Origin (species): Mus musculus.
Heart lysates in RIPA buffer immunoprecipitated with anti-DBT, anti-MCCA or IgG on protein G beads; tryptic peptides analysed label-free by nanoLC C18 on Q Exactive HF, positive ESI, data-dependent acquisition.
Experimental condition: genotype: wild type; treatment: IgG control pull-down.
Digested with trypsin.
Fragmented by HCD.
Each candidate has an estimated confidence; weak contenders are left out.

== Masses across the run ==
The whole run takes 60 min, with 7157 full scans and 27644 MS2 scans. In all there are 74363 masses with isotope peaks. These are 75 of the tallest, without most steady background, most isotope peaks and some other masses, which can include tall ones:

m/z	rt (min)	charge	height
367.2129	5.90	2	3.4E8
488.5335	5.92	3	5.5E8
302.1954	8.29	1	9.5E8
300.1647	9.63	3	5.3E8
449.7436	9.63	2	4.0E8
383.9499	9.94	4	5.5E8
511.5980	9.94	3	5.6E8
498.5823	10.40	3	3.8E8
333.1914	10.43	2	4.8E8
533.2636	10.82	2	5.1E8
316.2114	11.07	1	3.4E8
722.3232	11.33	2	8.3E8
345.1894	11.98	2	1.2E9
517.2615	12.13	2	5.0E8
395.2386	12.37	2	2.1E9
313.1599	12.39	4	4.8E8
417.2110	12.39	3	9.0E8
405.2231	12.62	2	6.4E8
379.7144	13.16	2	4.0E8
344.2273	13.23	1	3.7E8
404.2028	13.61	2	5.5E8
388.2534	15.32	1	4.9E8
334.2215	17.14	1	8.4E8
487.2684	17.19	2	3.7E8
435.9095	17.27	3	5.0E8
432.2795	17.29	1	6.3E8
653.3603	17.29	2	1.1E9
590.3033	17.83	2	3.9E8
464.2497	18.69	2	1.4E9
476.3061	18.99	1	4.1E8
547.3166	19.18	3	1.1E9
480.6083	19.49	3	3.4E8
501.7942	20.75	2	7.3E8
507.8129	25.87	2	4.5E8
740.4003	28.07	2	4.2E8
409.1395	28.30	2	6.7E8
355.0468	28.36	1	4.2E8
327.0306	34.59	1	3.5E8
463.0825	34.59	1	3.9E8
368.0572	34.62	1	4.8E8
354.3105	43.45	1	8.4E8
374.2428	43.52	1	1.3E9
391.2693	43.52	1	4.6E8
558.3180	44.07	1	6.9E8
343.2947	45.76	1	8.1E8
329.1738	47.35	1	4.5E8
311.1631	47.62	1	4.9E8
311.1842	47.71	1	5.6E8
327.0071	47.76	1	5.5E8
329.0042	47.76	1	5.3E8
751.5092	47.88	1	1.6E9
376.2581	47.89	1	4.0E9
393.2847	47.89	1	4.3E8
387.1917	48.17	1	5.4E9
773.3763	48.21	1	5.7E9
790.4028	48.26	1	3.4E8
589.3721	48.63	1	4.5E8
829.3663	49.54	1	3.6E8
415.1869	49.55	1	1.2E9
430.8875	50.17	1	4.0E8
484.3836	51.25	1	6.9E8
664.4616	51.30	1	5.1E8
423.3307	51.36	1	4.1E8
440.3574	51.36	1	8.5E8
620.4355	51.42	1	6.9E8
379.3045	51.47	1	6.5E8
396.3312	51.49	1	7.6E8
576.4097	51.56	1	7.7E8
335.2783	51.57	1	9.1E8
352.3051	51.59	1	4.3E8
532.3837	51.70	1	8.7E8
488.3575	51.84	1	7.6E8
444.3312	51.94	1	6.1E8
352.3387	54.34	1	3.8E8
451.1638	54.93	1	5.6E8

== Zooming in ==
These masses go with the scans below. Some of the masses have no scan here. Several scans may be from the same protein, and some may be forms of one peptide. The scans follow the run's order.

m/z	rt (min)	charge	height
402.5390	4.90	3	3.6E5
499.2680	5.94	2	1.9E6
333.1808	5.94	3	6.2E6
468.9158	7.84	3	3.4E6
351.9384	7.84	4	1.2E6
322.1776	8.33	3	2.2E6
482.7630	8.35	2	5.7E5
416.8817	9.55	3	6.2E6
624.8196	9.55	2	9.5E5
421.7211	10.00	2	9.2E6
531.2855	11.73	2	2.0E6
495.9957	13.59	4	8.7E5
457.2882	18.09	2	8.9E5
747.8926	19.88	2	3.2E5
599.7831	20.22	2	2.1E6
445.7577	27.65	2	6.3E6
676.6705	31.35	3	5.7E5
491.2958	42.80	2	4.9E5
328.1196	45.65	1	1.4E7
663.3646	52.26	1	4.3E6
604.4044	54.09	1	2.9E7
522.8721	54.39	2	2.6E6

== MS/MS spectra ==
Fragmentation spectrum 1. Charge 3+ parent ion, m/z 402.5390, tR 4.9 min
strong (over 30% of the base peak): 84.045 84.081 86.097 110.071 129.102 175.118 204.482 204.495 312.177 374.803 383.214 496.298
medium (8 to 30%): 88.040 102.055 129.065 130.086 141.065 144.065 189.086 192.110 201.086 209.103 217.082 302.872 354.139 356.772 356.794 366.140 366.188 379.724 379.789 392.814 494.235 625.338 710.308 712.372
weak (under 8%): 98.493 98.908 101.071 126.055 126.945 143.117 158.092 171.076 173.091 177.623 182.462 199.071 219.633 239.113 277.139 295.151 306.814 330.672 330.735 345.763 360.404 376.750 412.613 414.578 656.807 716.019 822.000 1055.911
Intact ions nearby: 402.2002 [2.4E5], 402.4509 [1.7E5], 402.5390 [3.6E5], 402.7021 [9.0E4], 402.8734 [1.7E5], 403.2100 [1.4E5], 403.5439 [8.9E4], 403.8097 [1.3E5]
Assignments: y1 +R = 175.12, y2 +H = 312.18, y3 +A = 383.21, y3²⁺ = 192.11, y4 +I = 496.30, y5 +E = 625.34, y6 +S = 712.37, b3 +(+27.99)-EAH = 366.14, b4 +K = 494.24, b6 +SE = 710.31, y1-NH3 = 158.09, y2-NH3 = 295.15, y3-NH3 = 366.19, a2 = 201.09, internal-SE-CO = 189.09, internal-SE-H2O = 199.07, internal-AH = 209.10, internal-SE = 217.08, immonium E-H2O = 84.05, immonium K-NH3 = 84.08, immonium L/I = 86.10, immonium E = 102.06, immonium H = 110.07
Interpretation: (+27.99)-EAHKSEIAHR [0.35]; or EAHK(+27.99)SEIAHR [0.30]
Localization is not certain.
Protein: Albumin (Alb, P07724), if the peptide is right

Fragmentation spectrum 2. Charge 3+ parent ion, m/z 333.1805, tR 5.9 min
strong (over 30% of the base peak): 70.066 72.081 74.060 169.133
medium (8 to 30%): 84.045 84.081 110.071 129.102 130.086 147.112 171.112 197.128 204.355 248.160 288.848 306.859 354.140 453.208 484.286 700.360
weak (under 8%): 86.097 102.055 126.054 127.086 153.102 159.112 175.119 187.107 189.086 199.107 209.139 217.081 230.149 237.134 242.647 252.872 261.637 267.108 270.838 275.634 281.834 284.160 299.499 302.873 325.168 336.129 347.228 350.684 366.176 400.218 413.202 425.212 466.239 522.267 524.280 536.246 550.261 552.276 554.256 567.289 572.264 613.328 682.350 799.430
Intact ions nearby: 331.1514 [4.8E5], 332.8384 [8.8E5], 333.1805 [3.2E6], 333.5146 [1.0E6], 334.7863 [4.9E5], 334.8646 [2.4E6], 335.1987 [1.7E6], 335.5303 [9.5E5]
Assignments: y1 +K = 147.11, y1²⁺ = 74.06, y2 +T = 248.16, y3 +V = 347.23, y4 +H = 484.29, y4²⁺ = 242.65, y5 +E = 613.33, y6 +S = 700.36, y6²⁺ = 350.68, y7 +V = 799.43, y7²⁺ = 400.22, y8³⁺ +P = 299.50, b2 +TP = 199.11, y1-H2O = 129.10, y1-NH3 = 130.09, y2-H2O = 230.15, y6-H2O = 682.35, a2 = 171.11, internal-VS-CO = 159.11, internal-PV-CO = 169.13, internal-VS = 187.11, internal-SE-CO = 189.09, internal-PV = 197.13, internal-HV-CO = 209.14, internal-SE = 217.08, internal-HV = 237.13, internal-EH = 267.11, internal-PVS = 284.16, internal-SEH-H2O = 336.13, internal-SEH = 354.14, internal-EHV = 366.18, internal-PVSE = 413.20, internal-VSEH = 453.21, internal-PVSEH = 550.26, immonium P = 70.07, immonium V = 72.08, immonium E-H2O = 84.05, immonium K-NH3 = 84.08, immonium E = 102.06, immonium H = 110.07
Interpretation: TPVSEHVTK [0.99]
Protein: Albumin (Alb, P07724)

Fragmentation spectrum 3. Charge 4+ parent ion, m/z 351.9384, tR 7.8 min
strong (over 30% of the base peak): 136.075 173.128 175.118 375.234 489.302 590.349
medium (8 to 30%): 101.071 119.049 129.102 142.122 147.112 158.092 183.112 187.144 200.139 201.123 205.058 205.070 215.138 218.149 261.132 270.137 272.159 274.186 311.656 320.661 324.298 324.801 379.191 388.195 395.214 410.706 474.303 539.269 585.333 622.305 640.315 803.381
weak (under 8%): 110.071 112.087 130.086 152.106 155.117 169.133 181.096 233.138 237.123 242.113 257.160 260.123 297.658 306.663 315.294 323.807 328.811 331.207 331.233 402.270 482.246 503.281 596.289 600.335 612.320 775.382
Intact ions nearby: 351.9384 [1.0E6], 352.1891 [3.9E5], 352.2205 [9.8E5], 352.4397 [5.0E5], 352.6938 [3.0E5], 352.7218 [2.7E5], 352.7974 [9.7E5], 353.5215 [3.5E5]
Assignments: y1 +R = 175.12, y2 +V = 274.19, y3 +T = 375.23, y4 +V = 474.30, b3 +RTH = 395.21, b4 +S = 482.25, b5 +G = 539.27, b5²⁺ = 270.14, b6 +T = 640.32, b6²⁺ = 320.66, b7 +Y = 803.38, y1-NH3 = 158.09, y2-NH3 = 257.16, y5-NH3 = 585.33, b5-H2O²⁺ = 261.13, b6-H2O = 622.31, b6-H2O²⁺ = 311.66, a6 = 612.32, a7 = 775.38, internal-VT-CO = 173.13, internal-VT-H2O = 183.11, internal-VT = 201.12, immonium Q = 101.07, immonium H = 110.07, immonium R-NH3 = 112.09, immonium Y = 136.08
Interpretation: RTHSGTYQVTVR [0.99]
Protein: Myosin-binding protein C, cardiac-type (Mybpc3, O70468)

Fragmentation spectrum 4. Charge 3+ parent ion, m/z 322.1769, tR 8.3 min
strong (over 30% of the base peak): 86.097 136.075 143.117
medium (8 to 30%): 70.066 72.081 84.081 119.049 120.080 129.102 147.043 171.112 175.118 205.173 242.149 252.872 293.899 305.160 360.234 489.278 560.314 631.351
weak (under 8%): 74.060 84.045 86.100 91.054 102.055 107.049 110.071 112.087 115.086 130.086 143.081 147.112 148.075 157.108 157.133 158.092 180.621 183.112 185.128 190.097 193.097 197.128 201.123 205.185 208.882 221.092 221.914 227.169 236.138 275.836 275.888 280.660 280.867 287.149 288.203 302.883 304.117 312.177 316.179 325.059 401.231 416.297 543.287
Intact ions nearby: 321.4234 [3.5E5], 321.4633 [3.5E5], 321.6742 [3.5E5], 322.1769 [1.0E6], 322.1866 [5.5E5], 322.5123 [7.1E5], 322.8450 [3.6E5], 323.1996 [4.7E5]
Assignments: y1 +R = 175.12, y3 +GK = 360.23, y3²⁺ = 180.62, y4 +E = 489.28, y5 +A = 560.31, y5²⁺ = 280.66, y6 +A = 631.35, y6²⁺ = 316.18, y8²⁺ +GL = 401.23, b2 +YG = 221.09, y1-H2O = 157.11, y1-NH3 = 158.09, y4-H2O²⁺ = 236.14, y5-NH3 = 543.29, a2 = 193.10, internal-AA-CO = 115.09, internal-AA = 143.08, internal-GL-CO = 143.12, internal-LA-CO = 157.13, internal-GL = 171.11, internal-LA = 185.13, internal-GLA = 242.15, immonium E-H2O = 84.05, immonium K-NH3 = 84.08, immonium L/I = 86.10, immonium E = 102.06, immonium R-NH3 = 112.09, immonium Y = 136.08
Interpretation: YGLAAEGKR [0.99]
Protein: Myosin-binding protein C, cardiac-type (Mybpc3, O70468)

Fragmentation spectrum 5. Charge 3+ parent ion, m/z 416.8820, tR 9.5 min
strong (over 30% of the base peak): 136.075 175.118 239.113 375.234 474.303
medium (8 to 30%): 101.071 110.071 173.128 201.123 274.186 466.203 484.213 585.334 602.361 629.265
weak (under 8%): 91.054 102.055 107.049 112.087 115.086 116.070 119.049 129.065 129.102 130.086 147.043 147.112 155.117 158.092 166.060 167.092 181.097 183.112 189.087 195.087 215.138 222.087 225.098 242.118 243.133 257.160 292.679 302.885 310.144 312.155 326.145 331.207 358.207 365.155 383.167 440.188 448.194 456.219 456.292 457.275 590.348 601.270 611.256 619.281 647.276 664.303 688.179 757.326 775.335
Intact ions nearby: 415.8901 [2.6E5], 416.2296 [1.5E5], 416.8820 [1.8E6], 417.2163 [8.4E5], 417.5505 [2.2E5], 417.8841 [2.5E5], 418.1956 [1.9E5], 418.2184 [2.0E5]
Relative to scan 3, the neutral mass is about 156.10 Da lighter. Recurring here: scan 3's y1, y2, y3 and y4. Shifted by that mass: that scan's b3 to 239.11 (b2 here), b4 to 326.15 (b3 here), b5 to 383.17 (b4 here), b6 to 484.21 (b5 here), b7 to 647.28 (b6 here).
Assignments: y1 +R = 175.12, y2 +V = 274.19, y3 +T = 375.23, y4 +V = 474.30, y5 +Q = 602.36, b2 +TH = 239.11, b3 +S = 326.15, b4 +G = 383.17, b5 +T = 484.21, b6 +Y = 647.28, b7 +Q = 775.34, y1-NH3 = 158.09, y2-NH3 = 257.16, y3-NH3 = 358.21, y4-H2O = 456.29, y4-NH3 = 457.28, y5-NH3 = 585.33, y5-H2O²⁺ = 292.68, b4-H2O = 365.16, b5-H2O = 466.20, b6-H2O = 629.27, b7-H2O = 757.33, a5 = 456.22, a6 = 619.28, internal-VT-CO = 173.13, internal-VT-H2O = 183.11, internal-VT = 201.12, internal-HS = 225.10, immonium Q = 101.07, immonium H = 110.07, immonium R-NH3 = 112.09, immonium Y = 136.08
Interpretation: THSGTYQVTVR [0.99]
Protein: Myosin-binding protein C, cardiac-type (Mybpc3, O70468)

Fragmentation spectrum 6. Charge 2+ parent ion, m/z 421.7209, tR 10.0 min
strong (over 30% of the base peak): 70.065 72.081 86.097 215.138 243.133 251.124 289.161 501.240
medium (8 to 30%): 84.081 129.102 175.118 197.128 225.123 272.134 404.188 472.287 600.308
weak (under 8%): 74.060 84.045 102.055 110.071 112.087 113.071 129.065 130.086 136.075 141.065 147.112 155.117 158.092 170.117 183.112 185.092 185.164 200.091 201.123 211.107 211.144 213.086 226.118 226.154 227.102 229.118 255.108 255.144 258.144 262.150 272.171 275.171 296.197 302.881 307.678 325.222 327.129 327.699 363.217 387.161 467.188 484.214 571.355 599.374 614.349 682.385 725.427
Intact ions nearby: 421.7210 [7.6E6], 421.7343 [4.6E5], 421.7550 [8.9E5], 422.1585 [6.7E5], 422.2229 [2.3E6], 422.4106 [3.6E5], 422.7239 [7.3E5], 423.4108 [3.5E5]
Assignments: y1 +R = 175.12, y2 +N = 289.16, y3 +D = 404.19, y4 +P = 501.24, y4²⁺ = 251.12, y5 +V = 600.31, b2 +EL = 243.13, y1-NH3 = 158.09, y2-NH3 = 272.13, y3-NH3 = 387.16, y4-NH3 = 484.21, b2-H2O = 225.12, a1 = 102.06, a2 = 215.14, internal-PD-CO = 185.09, internal-VP = 197.13, internal-PD = 213.09, internal-PDN = 327.13, immonium P = 70.07, immonium V = 72.08, immonium E-H2O = 84.05, immonium L/I = 86.10, immonium R-NH3 = 112.09
Interpretation: ELVPDNR [0.99]
Protein: Myosin-binding protein C, cardiac-type (Mybpc3, O70468)

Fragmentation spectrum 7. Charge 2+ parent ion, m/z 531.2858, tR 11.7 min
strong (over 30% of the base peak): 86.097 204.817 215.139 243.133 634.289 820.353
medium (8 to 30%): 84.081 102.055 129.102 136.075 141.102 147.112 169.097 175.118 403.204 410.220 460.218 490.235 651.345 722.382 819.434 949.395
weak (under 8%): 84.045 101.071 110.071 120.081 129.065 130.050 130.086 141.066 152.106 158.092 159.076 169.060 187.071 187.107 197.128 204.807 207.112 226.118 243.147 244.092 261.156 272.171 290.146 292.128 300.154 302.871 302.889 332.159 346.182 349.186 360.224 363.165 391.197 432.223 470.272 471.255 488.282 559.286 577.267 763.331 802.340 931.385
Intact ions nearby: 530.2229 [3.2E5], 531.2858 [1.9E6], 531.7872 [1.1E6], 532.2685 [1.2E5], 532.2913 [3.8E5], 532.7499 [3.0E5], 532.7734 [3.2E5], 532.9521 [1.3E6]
Assignments: y1 +K = 147.11, y2 +N = 261.16, y3 +V = 360.22, y4 +Q = 488.28, y5 +Y = 651.35, y6 +A = 722.38, y7 +P = 819.43, y7²⁺ = 410.22, b2 +LE = 243.13, y1-H2O = 129.10, y1-NH3 = 130.09, y2-H2O = 243.15, y4-H2O = 470.27, y4-NH3 = 471.26, a2 = 215.14, internal-PA-CO = 141.10, internal-PA = 169.10, internal-YQ = 292.13, internal-PAY = 332.16, internal-AYQ = 363.17, internal-YQV = 391.20, internal-PAYQ = 460.22, internal-PAYQV = 559.29, immonium E-H2O = 84.05, immonium K-NH3 = 84.08, immonium L/I = 86.10, immonium Q = 101.07, immonium E = 102.06, immonium Y = 136.08
Interpretation: LEPAYQVNK [0.99]
Protein: Myosin-binding protein C, cardiac-type (Mybpc3, O70468)

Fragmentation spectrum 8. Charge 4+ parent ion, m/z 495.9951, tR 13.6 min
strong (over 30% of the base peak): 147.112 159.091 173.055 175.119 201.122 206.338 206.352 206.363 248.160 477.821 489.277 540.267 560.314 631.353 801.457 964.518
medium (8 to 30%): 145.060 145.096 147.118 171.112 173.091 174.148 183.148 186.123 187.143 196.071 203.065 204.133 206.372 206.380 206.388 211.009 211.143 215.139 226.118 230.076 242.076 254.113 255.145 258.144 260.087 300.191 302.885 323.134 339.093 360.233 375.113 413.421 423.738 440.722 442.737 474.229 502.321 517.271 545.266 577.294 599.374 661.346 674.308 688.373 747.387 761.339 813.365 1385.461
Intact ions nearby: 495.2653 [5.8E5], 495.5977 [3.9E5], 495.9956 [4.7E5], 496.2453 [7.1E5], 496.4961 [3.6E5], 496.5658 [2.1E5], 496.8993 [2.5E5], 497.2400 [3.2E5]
Against scan 4, the neutral mass is about 1016.44 Da heavier. Recurring here: scan 4's y1, y3, y4, y5 and y6.
Assignments: y1 +R = 175.12, y3 +GK = 360.23, y4 +E = 489.28, y5 +A = 560.31, y6 +A = 631.35, y8 +GL = 801.46, y9 +Y = 964.52, y12²⁺ +NDK = 661.35, y14²⁺ +TA = 747.39, b2 +DG = 173.06, b3 +S = 260.09, b4 +D = 375.11, b3-H2O = 242.08, a2 = 145.06
Interpretation: DGSDITANDKYGLAAEGKR [0.99]
Protein: Myosin-binding protein C, cardiac-type (Mybpc3, O70468)
Likely also present: SRTEAESWYQTK (3+), giving y1 = 147.11, y2 = 248.16, b4 = 474.23, b5 = 545.27, b6 = 674.31, b7 = 761.34

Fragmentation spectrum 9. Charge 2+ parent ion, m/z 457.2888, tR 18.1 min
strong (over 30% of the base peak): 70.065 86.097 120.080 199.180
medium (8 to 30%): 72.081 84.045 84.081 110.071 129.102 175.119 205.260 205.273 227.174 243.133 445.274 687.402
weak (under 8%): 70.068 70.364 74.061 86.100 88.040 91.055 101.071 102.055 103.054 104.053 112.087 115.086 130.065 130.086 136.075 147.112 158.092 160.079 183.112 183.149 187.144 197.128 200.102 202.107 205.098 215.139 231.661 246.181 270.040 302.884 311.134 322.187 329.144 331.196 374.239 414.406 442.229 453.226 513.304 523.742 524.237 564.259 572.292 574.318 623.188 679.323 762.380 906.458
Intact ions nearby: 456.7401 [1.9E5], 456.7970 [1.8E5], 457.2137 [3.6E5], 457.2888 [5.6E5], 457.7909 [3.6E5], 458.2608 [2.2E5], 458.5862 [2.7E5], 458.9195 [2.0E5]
Assignments: y1 +K = 147.11, y2 +V = 246.18, y3 +Q = 374.24, y4 +A = 445.27, y5 +E = 574.32, y6 +L = 687.40, b2 +LL = 227.17, y1-H2O = 129.10, y1-NH3 = 130.09, a2 = 199.18, internal-AQ = 200.10, internal-LE-CO = 215.14, internal-LE = 243.13, internal-EAQ-H2O = 311.13, internal-EAQ = 329.14, internal-LEAQ = 442.23, immonium V = 72.08, immonium E-H2O = 84.05, immonium K-NH3 = 84.08, immonium L/I = 86.10, immonium Q = 101.07, immonium E = 102.06
Interpretation: LLLEAQVK [0.99]
Protein: Acetyl-CoA carboxylase 2 (Acacb, E9Q4Z2)

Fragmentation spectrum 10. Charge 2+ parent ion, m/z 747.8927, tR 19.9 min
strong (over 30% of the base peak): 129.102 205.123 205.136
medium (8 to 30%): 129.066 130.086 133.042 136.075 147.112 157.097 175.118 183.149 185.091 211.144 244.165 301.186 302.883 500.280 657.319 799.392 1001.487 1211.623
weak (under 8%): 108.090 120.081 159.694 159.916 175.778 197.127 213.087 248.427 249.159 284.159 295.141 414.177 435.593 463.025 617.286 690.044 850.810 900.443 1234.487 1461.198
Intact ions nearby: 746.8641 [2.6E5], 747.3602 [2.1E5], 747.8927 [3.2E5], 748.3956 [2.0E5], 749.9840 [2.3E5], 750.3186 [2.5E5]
Assignments: y1 +R = 175.12, y4 +PID = 500.28, y7 +PSD = 799.39, y8 +T = 900.44, y9 +T = 1001.49, y11 +PI = 1211.62, b2 +SP = 185.09, b3 +V = 284.16, a2 = 157.10
Interpretation: SPVPITTPSDPIDR [0.99]
Protein: Acetyl-CoA carboxylase 2 (Acacb, E9Q4Z2)

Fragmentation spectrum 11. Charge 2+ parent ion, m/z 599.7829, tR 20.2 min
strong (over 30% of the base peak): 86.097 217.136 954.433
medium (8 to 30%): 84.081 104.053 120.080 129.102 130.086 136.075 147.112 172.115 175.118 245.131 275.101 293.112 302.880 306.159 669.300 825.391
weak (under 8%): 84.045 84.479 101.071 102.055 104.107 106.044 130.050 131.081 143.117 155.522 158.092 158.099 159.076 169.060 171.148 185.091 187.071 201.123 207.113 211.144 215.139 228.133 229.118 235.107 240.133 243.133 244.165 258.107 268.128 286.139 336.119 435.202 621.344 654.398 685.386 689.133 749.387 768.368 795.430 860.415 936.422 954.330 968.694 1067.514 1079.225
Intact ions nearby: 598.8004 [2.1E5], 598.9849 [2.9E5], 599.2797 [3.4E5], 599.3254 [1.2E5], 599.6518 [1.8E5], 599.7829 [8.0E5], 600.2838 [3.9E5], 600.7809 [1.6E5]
Assignments: y1 +R = 175.12, y2 +M = 306.16, y3 +E = 435.20, y5 +AY = 669.30, y6 +V = 768.37, y7 +G = 825.39, y8 +E = 954.43, y9 +I = 1067.51, b2 +MI = 245.13, y1-NH3 = 158.09, y8-H2O = 936.42, a2 = 217.14, internal-EG-CO = 159.08, internal-EG-H2O = 169.06, internal-EG = 187.07, internal-AY-CO = 207.11, internal-IE-CO = 215.14, internal-GVA = 228.13, internal-AY = 235.11, internal-IE = 243.13, internal-EGV-H2O = 268.13, internal-YE-H2O = 275.10, internal-EGV = 286.14, internal-YE = 293.11, immonium E-H2O = 84.05, immonium L/I = 86.10, immonium E = 102.06, immonium M = 104.05, immonium Y = 136.08
Interpretation: MIEGVAYEMR [0.99]
Protein: Myosin-binding protein C, cardiac-type (Mybpc3, O70468)

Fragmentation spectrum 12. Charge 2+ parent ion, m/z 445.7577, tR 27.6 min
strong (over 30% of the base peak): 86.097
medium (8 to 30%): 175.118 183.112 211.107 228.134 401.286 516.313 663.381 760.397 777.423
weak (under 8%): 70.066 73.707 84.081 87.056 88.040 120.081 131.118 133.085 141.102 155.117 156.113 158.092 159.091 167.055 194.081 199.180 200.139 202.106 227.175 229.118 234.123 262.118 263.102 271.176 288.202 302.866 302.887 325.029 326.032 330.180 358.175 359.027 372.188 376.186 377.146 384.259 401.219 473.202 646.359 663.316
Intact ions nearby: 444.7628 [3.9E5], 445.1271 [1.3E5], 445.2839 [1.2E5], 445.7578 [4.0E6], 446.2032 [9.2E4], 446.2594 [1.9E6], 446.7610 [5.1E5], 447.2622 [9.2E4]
Assignments: y1 +R = 175.12, y2 +L = 288.20, y3 +L = 401.29, y4 +D = 516.31, y5 +F = 663.38, y6 +N = 777.42, b2 +LN = 228.13, y1-NH3 = 158.09, y2-NH3 = 271.18, y3-NH3 = 384.26, y5-NH3 = 646.36, y6-NH3 = 760.40, b2-NH3 = 211.11, b3-NH3 = 358.18, b4-NH3 = 473.20, a2 = 200.14, internal-LL-CO = 199.18, internal-LL = 227.18, internal-DL = 229.12, internal-NF-CO = 234.12, internal-NF = 262.12, internal-FD = 263.10, internal-FDL = 376.19, internal-NFD = 377.15, immonium L/I = 86.10, immonium N = 87.06, immonium D = 88.04, immonium F = 120.08
Interpretation: LNFDLLR [0.99]
Protein: Myosin-binding protein C, cardiac-type (Mybpc3, O70468)

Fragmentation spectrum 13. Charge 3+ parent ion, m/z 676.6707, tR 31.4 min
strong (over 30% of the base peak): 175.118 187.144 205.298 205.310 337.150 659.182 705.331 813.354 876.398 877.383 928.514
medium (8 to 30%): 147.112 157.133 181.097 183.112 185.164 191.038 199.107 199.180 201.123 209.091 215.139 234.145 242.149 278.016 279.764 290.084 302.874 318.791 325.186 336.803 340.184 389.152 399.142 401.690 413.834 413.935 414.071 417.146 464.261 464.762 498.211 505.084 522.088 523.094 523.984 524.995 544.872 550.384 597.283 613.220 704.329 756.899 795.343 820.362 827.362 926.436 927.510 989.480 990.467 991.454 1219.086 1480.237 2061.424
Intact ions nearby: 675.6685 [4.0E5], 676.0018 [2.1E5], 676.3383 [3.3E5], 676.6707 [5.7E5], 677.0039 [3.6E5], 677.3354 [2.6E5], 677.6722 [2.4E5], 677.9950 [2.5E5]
Assignments: y1 +R = 175.12, y5 = 705.33, y7 +GN = 876.40, y8 +I = 989.48, b3 +THC(+57.02) = 399.14, b4 +V = 498.21, b5 +V = 597.28, b7 +SE = 813.35, b8 +L = 926.44, y13-H2O²⁺ = 756.90, b7-H2O = 795.34
Interpretation: THC(+57.02)VVSELIIGNGYYFR [0.99]
Protein: Myosin-binding protein C, cardiac-type (Mybpc3, O70468)

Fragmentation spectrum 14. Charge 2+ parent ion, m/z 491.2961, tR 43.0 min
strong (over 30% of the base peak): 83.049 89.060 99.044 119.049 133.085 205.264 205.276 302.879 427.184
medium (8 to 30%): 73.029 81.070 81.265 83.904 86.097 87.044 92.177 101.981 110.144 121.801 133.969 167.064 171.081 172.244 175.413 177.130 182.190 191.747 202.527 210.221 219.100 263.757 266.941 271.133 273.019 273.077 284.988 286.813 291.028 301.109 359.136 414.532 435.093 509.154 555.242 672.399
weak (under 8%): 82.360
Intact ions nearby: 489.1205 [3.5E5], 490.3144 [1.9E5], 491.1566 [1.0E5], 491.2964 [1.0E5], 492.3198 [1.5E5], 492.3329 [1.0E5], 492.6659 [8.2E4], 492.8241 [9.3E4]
Assignments: none made
Interpretation: no reliable match

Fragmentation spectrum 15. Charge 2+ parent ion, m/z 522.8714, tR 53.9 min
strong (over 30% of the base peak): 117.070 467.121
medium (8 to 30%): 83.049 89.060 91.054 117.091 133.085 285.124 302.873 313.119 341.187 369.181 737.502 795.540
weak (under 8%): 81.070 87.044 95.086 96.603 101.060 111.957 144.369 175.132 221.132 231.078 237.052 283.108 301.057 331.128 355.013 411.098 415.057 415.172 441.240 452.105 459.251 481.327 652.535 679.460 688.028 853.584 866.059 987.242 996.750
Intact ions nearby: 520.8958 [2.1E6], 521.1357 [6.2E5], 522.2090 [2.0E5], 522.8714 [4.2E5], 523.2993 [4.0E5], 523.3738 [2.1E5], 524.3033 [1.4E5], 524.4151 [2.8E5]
Assignments: none made
Interpretation: unassigned

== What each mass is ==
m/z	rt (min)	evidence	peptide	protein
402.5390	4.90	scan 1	(+27.99)-EAHKSEIAHR (only a guess)	Alb, if the peptide is right
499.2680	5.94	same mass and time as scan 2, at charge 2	TPVSEHVTK	Alb
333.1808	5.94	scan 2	TPVSEHVTK	Alb
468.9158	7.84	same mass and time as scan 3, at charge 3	RTHSGTYQVTVR	Mybpc3
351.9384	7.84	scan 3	RTHSGTYQVTVR	Mybpc3
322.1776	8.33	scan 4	YGLAAEGKR	Mybpc3
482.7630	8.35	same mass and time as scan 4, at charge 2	YGLAAEGKR	Mybpc3
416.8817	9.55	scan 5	THSGTYQVTVR	Mybpc3
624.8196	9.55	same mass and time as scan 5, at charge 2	THSGTYQVTVR	Mybpc3
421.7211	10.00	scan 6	ELVPDNR	Mybpc3
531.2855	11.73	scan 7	LEPAYQVNK	Mybpc3
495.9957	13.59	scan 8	DGSDITANDKYGLAAEGKR	Mybpc3
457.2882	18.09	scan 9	LLLEAQVK	Acacb
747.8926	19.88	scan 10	SPVPITTPSDPIDR	Acacb
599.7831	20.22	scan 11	MIEGVAYEMR	Mybpc3
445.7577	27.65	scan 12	LNFDLLR	Mybpc3
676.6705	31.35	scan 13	THC(+57.02)VVSELIIGNGYYFR	Mybpc3
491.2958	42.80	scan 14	unknown	-
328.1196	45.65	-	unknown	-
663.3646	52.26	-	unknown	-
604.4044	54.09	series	probably an ethoxylated polymer, one of a series with steps of C2H4O	-
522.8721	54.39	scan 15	unknown	-

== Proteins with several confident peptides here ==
- Scans 3, 4, 5, 6, 7, 8, 11, 12 and 13: 9 peptides of Myosin-binding protein C, cardiac-type (Mybpc3, O70468). These scans cover residues 45-63, 365-373, 579-585, 817-823, 832-841, 1033-1044 and 1118-1134 of its 1270 residues.
- Scans 9 and 10: 2 peptides of Acetyl-CoA carboxylase 2 (Acacb, E9Q4Z2). These scans cover residues 2009-2022 and 2323-2330 of its 2448 residues.